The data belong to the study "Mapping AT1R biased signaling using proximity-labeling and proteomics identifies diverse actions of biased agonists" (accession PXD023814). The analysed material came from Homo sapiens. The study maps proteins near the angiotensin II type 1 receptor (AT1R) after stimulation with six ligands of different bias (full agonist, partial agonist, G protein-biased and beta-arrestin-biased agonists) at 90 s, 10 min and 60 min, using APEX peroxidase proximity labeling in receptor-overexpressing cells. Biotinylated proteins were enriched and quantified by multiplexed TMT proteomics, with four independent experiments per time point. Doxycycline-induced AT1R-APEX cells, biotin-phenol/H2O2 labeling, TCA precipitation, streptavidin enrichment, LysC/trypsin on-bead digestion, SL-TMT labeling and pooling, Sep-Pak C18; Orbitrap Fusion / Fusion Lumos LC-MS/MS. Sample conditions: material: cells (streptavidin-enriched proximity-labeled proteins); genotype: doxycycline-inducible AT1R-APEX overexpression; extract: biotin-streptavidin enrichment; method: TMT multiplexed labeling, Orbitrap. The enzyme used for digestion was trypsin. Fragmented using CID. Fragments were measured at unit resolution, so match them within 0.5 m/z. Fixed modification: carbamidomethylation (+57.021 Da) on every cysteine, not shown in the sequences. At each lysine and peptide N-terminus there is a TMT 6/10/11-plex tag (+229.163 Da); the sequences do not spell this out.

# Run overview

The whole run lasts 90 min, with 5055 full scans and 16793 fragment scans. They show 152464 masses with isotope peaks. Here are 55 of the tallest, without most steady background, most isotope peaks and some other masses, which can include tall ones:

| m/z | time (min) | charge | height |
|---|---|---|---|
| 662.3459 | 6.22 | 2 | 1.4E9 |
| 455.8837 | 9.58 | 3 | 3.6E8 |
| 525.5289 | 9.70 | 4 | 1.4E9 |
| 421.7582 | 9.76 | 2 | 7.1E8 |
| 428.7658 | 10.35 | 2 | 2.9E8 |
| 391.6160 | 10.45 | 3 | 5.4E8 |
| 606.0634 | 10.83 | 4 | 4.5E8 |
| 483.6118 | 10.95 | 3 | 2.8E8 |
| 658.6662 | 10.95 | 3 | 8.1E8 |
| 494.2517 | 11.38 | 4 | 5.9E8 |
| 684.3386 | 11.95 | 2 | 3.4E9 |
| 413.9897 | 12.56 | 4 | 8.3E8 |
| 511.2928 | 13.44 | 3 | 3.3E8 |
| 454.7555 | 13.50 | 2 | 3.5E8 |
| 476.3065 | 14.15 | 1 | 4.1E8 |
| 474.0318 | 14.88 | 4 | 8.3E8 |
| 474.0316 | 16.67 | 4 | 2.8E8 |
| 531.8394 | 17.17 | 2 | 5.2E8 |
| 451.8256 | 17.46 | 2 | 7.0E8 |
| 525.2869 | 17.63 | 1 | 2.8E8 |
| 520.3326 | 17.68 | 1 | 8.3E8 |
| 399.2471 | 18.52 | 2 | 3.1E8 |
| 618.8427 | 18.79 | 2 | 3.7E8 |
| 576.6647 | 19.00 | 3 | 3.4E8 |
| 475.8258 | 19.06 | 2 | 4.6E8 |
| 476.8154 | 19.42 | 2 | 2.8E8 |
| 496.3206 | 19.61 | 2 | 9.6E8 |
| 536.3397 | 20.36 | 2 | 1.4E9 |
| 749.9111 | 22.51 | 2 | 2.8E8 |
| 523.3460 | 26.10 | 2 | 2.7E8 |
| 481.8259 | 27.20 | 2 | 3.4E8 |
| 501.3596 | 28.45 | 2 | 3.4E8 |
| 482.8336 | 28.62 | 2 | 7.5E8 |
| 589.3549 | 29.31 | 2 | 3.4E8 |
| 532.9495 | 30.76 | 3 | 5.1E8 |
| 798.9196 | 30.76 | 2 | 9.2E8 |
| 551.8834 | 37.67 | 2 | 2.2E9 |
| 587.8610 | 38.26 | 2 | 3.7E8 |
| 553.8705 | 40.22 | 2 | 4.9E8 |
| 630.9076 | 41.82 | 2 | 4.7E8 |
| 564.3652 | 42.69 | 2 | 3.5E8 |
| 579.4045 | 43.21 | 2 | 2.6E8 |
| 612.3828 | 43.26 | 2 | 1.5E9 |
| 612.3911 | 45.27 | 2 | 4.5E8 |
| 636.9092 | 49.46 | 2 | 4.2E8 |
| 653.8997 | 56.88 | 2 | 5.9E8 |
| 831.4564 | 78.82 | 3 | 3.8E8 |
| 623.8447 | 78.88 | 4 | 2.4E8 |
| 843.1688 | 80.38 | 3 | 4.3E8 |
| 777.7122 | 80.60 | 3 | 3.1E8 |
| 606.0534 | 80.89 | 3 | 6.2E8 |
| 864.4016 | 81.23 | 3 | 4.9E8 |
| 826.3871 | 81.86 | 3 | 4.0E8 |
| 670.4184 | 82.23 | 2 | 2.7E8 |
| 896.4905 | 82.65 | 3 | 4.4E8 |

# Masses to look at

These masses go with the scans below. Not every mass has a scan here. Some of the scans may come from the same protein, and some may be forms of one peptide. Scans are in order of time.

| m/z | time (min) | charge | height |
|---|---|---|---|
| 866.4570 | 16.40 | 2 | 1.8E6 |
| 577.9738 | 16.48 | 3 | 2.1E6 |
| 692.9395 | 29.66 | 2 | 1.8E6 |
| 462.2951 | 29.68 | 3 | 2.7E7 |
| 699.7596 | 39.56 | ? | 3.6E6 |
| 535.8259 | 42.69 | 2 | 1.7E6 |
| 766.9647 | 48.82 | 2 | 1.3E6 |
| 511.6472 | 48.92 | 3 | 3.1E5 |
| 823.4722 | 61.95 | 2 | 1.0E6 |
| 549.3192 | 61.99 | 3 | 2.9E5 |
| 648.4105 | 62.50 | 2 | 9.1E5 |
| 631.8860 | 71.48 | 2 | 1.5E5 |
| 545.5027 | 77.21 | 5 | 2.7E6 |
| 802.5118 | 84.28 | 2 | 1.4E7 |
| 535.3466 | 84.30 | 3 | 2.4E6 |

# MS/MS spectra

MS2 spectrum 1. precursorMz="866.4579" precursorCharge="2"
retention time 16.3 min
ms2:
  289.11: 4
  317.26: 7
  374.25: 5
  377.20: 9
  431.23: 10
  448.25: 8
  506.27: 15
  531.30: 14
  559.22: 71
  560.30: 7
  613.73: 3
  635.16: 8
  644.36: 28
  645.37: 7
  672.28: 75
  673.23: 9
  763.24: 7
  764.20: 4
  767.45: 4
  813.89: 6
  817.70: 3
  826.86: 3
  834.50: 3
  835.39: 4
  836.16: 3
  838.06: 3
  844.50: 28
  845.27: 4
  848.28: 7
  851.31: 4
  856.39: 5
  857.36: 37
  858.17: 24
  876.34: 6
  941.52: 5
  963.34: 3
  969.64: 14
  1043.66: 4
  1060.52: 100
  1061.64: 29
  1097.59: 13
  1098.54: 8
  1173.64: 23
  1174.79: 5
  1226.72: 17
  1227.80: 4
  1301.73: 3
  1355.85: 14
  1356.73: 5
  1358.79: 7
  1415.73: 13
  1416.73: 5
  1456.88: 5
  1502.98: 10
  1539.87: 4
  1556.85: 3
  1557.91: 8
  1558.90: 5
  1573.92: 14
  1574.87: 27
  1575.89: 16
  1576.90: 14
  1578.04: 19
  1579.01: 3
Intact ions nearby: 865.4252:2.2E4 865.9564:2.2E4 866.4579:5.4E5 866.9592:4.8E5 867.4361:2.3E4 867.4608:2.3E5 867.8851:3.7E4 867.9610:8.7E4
Annotated peaks: 377.20 y3 | 506.27 y4 | 635.16 y5 | 763.24 y6 | 876.34 y7 | 963.34 y8 | 1060.52 y9 | 1173.64 y10 | 1301.73 y11 | 1358.79 y12 | 1415.73 y13 | 317.26 b1 | 374.25 b2 | 431.23 b3 | 559.22 b4 | 672.28 b5 | 856.39 b7 | 969.64 b8 | 1097.59 b9 | 1226.72 b10 | 1355.85 b11 | 1456.88 b12 | 1557.91 b13 | 1539.87 b13-H2O | 289.11 a1 | 531.30 a4 | 644.36 a5 | 941.52 a8 | 857.36 p-H2O++ | 560.30 b4 isotope | 673.23 b5 isotope | 764.20 y6 isotope | 1061.64 y9 isotope | 1098.54 b9 isotope | 1174.79 y10 isotope | 1227.80 b10 isotope | 1356.73 b11 isotope | 1416.73 y13 isotope | 1558.90 b13 isotope
ID: SGGQLPSLQEETTR
Estimated probability: 0.99
Source protein: Protein FAM171A1 (FAM171A1, Q5VUB5)

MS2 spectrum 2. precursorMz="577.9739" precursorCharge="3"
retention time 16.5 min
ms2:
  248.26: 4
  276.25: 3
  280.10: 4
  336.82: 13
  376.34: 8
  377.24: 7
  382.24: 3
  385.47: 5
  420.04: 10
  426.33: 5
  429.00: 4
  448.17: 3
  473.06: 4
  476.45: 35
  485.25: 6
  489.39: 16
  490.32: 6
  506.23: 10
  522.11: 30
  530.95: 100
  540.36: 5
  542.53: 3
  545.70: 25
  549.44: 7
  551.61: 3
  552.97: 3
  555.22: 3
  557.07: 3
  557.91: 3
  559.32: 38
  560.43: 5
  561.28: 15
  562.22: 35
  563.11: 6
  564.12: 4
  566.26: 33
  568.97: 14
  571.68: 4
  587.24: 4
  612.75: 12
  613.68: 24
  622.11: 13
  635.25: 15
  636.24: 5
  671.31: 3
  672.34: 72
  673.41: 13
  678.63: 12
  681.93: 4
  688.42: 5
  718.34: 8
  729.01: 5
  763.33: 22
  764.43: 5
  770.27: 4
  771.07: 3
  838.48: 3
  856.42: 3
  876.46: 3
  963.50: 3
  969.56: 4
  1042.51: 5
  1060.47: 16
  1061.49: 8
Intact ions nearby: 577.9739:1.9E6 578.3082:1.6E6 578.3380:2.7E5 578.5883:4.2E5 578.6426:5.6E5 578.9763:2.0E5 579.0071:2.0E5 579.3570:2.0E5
The same neutral mass as scan 1, at another charge and at about the same time. The peaks in common include scan 1's b7, b8, y4, y5, y6, y7, y8 and y9.
Annotated peaks: 276.25 y2 | 506.23 y4 | 635.25 y5 | 763.33 y6 | 876.46 y7 | 963.50 y8 | 1060.47 y9 | 530.95 y9++ | 587.24 y10++ | 559.32 b4 | 672.34 b5 | 336.82 b5++ | 856.42 b7 | 969.56 b8 | 485.25 b8++ | 549.44 b9++ | 613.68 b10++ | 678.63 b11++ | 729.01 b12++ | 1042.51 y9-H2O | 838.48 b7-H2O | 476.45 b8-H2O++ | 560.43 b4 isotope | 636.24 y5 isotope | 673.41 b5 isotope | 764.43 y6 isotope | 1061.49 y9 isotope
ID: SGGQLPSLQEETTR
Estimated probability: 0.99
Source protein: Protein FAM171A1 (FAM171A1, Q5VUB5)

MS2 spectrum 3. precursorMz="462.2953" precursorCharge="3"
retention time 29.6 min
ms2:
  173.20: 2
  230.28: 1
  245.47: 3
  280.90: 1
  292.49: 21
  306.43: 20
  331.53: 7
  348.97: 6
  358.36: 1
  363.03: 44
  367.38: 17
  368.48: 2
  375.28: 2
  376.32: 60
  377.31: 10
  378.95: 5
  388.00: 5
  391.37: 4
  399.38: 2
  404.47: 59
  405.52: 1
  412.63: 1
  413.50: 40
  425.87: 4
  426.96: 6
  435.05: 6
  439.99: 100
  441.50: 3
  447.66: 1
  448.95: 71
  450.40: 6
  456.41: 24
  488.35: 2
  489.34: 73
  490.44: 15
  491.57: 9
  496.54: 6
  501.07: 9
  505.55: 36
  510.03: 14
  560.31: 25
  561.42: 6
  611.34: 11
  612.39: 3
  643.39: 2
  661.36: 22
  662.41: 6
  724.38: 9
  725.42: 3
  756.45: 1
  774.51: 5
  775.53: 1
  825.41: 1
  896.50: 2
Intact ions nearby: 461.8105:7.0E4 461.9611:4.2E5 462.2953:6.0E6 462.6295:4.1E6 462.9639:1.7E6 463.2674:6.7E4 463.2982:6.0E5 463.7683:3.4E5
Annotated peaks: 376.32 y1 | 489.34 y2 | 560.31 y3 | 661.36 y4 | 331.53 y4++ | 774.51 y5 | 388.00 y5++ | 510.03 y7++ | 367.38 b1 | 611.34 b3 | 306.43 b3++ | 724.38 b4 | 363.03 b4++ | 413.50 b5++ | 896.50 b6 | 448.95 b6++ | 505.55 b7++ | 501.07 y7-H2O++ | 404.47 b5-H2O++ | 439.99 b6-H2O++ | 456.41 p-H2O+++ | 368.48 b1 isotope | 377.31 y1 isotope | 490.44 y2 isotope | 561.42 y3 isotope | 612.39 b3 isotope | 662.41 y4 isotope | 725.42 b4 isotope | 775.53 y5 isotope
ID: HPFLTALK
Estimated probability: 0.99
Source protein: RAC-beta serine/threonine-protein kinase (AKT2, P31751) (or a close relative)

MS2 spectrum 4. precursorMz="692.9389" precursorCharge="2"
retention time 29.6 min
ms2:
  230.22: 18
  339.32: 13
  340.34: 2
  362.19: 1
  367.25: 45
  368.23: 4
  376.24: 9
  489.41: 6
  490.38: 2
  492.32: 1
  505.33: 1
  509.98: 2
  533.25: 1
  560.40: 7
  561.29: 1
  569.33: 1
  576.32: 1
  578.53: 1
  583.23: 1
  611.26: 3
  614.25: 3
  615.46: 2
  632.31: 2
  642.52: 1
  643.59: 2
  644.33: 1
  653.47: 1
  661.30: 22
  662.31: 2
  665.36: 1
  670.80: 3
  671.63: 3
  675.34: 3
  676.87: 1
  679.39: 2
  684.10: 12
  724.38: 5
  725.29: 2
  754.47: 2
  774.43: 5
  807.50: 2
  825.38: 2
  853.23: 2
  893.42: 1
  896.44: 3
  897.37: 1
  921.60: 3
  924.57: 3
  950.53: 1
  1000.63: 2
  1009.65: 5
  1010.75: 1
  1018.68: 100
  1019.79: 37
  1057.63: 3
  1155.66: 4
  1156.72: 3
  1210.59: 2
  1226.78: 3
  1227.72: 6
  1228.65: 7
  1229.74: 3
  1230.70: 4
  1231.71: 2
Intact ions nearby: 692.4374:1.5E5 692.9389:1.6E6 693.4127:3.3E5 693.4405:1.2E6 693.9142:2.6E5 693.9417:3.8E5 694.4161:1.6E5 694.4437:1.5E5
The same neutral mass as scan 3, in a different charge state and at about the same time. Recurring here: that scan's b3, b4, b6, y1, y2, y3, y4 and y5.
Annotated peaks: 376.24 y1 | 489.41 y2 | 560.40 y3 | 661.30 y4 | 774.43 y5 | 921.60 y6 | 1018.68 y7 | 367.25 b1 | 611.26 b3 | 724.38 b4 | 896.44 b6 | 1009.65 b7 | 1000.63 y7-H2O | 339.32 a1 | 684.10 p-H2O++ | 368.23 b1 isotope | 490.38 y2 isotope | 561.29 y3 isotope | 662.31 y4 isotope | 725.29 b4 isotope | 897.37 b6 isotope | 1010.75 b7 isotope | 1019.79 y7 isotope
ID: HPFLTALK
Estimated probability: 0.99
Source protein: RAC-beta serine/threonine-protein kinase (AKT2, P31751) (or a close relative)

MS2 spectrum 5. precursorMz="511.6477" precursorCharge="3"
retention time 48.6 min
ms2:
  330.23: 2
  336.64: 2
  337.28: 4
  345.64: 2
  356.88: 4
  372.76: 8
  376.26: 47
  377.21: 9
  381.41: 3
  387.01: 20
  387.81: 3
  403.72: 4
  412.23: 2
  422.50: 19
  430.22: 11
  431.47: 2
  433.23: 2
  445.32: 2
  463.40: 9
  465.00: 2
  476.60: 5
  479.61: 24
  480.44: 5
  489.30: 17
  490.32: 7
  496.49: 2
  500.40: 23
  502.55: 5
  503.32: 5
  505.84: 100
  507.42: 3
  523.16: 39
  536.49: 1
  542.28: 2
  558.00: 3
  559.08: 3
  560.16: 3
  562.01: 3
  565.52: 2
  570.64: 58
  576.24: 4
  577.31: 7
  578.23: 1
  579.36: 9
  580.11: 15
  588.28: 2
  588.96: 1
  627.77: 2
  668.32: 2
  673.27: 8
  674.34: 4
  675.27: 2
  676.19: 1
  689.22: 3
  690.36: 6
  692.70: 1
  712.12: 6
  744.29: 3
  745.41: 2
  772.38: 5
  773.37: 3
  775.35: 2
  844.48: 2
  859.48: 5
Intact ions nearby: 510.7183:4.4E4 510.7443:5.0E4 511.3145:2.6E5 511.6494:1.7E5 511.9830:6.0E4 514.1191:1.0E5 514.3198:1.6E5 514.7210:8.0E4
Annotated peaks: 376.26 y1 | 489.30 y2 | 576.24 y3 | 690.36 y4 | 542.28 b3 | 772.38 b5 | 387.01 b5++ | 479.61 b7++ | 523.16 b8++ | 579.36 b9++ | 570.64 b9-H2O++ | 422.50 b6++ or y6-NH3++ | 505.84 p-H2O+++ | 377.21 y1 isotope | 490.32 y2 isotope
ID: AIQMVANSLK
Estimated probability: 0.99
Source protein: RAC-beta serine/threonine-protein kinase (AKT2, P31751)

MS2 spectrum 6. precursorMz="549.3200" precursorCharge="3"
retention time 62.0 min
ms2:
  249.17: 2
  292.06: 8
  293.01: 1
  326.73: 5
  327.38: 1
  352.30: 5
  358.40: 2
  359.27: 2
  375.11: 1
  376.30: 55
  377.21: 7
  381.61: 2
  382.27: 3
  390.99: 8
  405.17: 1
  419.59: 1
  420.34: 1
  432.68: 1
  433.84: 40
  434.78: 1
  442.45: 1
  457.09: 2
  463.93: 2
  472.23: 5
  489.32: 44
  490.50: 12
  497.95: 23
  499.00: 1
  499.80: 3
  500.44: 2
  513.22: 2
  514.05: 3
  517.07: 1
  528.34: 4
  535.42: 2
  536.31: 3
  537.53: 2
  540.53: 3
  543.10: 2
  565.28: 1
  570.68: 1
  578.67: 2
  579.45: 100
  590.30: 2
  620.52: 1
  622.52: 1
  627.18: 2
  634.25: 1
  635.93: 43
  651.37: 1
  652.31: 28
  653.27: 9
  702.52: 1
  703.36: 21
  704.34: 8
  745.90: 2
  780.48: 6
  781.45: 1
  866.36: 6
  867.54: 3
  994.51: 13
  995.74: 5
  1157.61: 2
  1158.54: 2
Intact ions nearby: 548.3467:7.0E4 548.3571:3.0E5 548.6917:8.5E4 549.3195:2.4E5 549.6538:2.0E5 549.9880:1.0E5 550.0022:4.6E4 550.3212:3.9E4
Annotated peaks: 376.30 y1 | 489.32 y2 | 652.31 y3 | 326.73 y3++ | 780.48 y4 | 390.99 y4++ | 590.30 b3 | 703.36 b4 | 352.30 b4++ | 866.36 b5 | 433.84 b5++ | 994.51 b6 | 497.95 b6++ | 579.45 b7++ | 635.93 b8++ | 377.21 y1 isotope | 490.50 y2 isotope | 653.27 y3 isotope | 704.34 b4 isotope | 781.45 y4 isotope | 867.54 b5 isotope
ID: SICLYQYLK
Estimated probability: 0.99
Source protein: Plexin-B2 (PLXNB2, O15031)

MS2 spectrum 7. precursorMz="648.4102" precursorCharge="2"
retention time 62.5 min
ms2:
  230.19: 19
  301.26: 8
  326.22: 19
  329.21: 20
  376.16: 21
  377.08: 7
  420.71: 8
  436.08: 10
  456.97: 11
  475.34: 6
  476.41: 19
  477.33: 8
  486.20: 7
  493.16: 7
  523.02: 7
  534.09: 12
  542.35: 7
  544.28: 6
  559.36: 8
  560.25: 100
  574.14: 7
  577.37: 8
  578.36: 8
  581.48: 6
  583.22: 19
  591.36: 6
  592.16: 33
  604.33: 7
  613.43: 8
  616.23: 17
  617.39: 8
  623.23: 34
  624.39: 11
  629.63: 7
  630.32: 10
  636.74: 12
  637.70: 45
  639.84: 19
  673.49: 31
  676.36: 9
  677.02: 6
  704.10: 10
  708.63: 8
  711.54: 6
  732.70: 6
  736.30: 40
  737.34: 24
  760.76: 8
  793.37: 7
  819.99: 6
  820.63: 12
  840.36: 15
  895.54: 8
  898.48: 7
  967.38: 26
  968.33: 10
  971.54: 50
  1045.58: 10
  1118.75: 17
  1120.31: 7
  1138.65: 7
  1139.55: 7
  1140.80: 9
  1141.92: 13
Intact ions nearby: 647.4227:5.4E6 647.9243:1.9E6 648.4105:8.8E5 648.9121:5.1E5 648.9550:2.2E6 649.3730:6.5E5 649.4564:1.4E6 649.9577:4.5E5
Annotated peaks: 376.16 y1 | 560.25 y3 | 673.49 y4 | 820.63 y5 | 967.38 y6 | 329.21 b1 | 476.41 b2 | 623.23 b3 | 736.30 b4 | 542.35 y3-H2O | 301.26 a1 | 377.08 y1 isotope | 477.33 b2 isotope | 624.39 b3 isotope | 737.34 b4 isotope | 968.33 y6 isotope
ID: VFFLPSK
Estimated probability: 0.95
Source protein: Plexin-B2 (PLXNB2, O15031)

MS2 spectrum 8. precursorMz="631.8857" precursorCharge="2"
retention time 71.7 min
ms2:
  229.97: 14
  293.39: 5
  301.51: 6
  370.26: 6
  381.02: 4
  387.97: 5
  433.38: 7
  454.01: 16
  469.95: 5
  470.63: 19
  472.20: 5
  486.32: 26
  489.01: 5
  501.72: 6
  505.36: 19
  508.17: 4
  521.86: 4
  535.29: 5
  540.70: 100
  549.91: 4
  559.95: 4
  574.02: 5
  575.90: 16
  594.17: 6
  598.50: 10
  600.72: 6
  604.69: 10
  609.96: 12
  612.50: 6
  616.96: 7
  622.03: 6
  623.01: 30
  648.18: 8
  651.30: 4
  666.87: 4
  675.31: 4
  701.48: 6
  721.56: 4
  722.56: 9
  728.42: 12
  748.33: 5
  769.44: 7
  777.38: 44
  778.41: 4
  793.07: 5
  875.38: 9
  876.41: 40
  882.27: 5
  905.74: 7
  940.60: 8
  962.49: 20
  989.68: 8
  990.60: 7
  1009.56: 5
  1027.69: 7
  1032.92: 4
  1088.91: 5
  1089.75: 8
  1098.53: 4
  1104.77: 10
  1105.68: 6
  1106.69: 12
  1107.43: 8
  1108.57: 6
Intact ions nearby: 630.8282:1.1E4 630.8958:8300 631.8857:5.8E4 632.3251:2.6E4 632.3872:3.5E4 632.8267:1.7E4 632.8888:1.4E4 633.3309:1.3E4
Annotated peaks: 486.32 y4 | 728.42 y6 | 875.38 y7 | 962.49 y8 | 535.29 b3 | 777.38 b5 | 876.41 b6 | 623.01 p-H2O++ | 778.41 b5 isotope
ID: ASFLEVLVR
Estimated probability: 0.99
Source protein: Eukaryotic translation initiation factor 3 subunit J (EIF3J, O75822)

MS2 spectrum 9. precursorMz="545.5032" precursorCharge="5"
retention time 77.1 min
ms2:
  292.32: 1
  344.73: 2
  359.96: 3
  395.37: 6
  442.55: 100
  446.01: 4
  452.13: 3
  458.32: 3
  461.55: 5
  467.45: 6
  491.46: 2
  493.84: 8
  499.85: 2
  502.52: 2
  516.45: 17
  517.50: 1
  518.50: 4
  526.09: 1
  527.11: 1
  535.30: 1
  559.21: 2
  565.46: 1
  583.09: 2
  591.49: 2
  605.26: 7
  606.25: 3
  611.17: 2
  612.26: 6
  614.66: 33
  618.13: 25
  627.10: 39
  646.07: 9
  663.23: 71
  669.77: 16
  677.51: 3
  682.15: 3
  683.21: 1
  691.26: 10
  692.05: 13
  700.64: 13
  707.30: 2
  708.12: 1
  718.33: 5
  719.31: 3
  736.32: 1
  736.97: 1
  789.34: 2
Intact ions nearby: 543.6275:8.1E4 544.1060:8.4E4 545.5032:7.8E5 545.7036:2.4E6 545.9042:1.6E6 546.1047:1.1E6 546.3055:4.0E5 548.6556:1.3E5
Annotated peaks: 516.45 y9++ | 614.66 y11++ | 663.23 y12++ | 442.55 y12+++ | 646.07 y17+++ | 669.77 y18+++ | 458.32 b2 | 605.26 b3 | 718.33 b4 | 452.13 y4-H2O | 606.25 b3 isotope | 719.31 b4 isotope
ID: DLFIATYQAFPPVPNPPRPPTR
Estimated probability: 0.99
Source protein: Beta-arrestin-2 (ARRB2, P32121)

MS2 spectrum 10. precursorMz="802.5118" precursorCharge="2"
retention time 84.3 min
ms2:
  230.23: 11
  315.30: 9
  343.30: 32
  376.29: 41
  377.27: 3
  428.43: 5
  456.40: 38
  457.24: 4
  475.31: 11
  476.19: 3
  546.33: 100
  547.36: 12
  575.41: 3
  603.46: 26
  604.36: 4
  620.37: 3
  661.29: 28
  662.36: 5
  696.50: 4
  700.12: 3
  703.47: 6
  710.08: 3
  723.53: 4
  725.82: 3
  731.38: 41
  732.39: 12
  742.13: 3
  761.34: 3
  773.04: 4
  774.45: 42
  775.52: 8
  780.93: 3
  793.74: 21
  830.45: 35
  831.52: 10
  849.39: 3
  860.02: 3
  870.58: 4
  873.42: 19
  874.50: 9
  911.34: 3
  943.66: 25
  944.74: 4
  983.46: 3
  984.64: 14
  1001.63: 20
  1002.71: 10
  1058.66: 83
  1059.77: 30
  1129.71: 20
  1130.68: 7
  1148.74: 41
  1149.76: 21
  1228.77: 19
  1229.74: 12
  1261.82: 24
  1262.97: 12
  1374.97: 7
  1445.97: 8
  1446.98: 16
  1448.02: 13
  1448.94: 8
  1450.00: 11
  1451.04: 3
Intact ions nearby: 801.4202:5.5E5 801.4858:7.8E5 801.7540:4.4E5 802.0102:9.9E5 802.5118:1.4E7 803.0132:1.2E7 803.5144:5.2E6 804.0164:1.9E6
Annotated peaks: 376.29 y1 | 475.31 y2 | 546.33 y3 | 661.29 y4 | 774.45 y5 | 1001.63 y7 | 1148.74 y8 | 1261.82 y9 | 343.30 b1 | 456.40 b2 | 603.46 b3 | 731.38 b4 | 830.45 b5 | 943.66 b6 | 1058.66 b7 | 1129.71 b8 | 1228.77 b9 | 984.64 y7-NH3 | 315.30 a1 | 575.41 a3 | 703.47 a4 | 793.74 p-H2O++ | 377.27 y1 isotope | 457.24 b2 isotope | 476.19 y2 isotope | 547.36 y3 isotope | 604.36 b3 isotope | 662.36 y4 isotope | 732.39 b4 isotope | 775.52 y5 isotope | 831.52 b5 isotope | 944.74 b6 isotope | 1002.71 y7 isotope | 1059.77 b7 isotope | 1149.76 y8 isotope | 1229.74 b9 isotope | 1262.97 y9 isotope
ID: LIFQVLDAVK
Estimated probability: 0.99
Source protein: Calcium/calmodulin-dependent protein kinase type 1 (CAMK1, Q14012)

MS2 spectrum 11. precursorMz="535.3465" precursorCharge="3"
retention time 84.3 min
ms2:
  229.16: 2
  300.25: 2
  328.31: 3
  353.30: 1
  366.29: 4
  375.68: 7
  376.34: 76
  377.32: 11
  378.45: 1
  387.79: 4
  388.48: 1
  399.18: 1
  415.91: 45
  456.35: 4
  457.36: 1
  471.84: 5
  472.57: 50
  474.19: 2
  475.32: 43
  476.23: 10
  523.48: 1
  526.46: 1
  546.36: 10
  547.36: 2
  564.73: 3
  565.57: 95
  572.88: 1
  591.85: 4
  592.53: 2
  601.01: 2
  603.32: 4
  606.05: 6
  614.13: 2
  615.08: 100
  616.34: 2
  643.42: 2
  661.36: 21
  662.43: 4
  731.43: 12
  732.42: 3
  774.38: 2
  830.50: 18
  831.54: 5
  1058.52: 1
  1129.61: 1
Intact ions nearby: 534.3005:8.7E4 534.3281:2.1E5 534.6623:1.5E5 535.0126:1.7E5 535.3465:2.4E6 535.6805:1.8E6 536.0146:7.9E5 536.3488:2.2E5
The same neutral mass as scan 10, in a different charge state and at about the same time. Shared peaks include scan 10's b3, b4, b5, b8, y1, y2, y3 and y4.
Annotated peaks: 376.34 y1 | 475.32 y2 | 546.36 y3 | 661.36 y4 | 387.79 y5++ | 456.35 b2 | 603.32 b3 | 731.43 b4 | 366.29 b4++ | 830.50 b5 | 415.91 b5++ | 472.57 b6++ | 1129.61 b8 | 565.57 b8++ | 615.08 b9++ | 606.05 b9-H2O++ | 377.32 y1 isotope | 476.23 y2 isotope | 547.36 y3 isotope | 662.43 y4 isotope | 732.42 b4 isotope | 831.54 b5 isotope
ID: LIFQVLDAVK
Estimated probability: 0.99
Source protein: Calcium/calmodulin-dependent protein kinase type 1 (CAMK1, Q14012)

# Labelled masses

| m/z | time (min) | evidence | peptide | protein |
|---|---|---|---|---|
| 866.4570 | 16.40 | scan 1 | SGGQLPSLQEETTR | FAM171A1 |
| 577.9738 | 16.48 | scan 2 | SGGQLPSLQEETTR | FAM171A1 |
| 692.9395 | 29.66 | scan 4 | HPFLTALK | AKT2 (or a close relative) |
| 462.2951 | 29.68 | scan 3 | HPFLTALK | AKT2 (or a close relative) |
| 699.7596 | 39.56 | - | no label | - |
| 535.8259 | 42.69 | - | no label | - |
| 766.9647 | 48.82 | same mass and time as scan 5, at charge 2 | AIQMVANSLK | AKT2 |
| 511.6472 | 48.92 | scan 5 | AIQMVANSLK | AKT2 |
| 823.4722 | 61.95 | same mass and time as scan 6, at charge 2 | SICLYQYLK | PLXNB2 |
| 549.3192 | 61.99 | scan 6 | SICLYQYLK | PLXNB2 |
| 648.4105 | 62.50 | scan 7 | VFFLPSK | PLXNB2 |
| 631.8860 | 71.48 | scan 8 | ASFLEVLVR | EIF3J |
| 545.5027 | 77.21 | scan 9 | DLFIATYQAFPPVPNPPRPPTR | ARRB2 |
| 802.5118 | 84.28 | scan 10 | LIFQVLDAVK | CAMK1 |
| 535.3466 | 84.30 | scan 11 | LIFQVLDAVK | CAMK1 |

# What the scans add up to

- Scans 3, 4 and 5: 2 peptides of RAC-beta serine/threonine-protein kinase (AKT2, P31751). These scans cover residues 102-111 and 209-216 of its 481 residues. 1 of the peptides could also come from a close relative.
- Scans 6 and 7: 2 peptides of Plexin-B2 (PLXNB2, O15031). These scans cover residues 1284-1290 and 1406-1414 of its 1838 residues.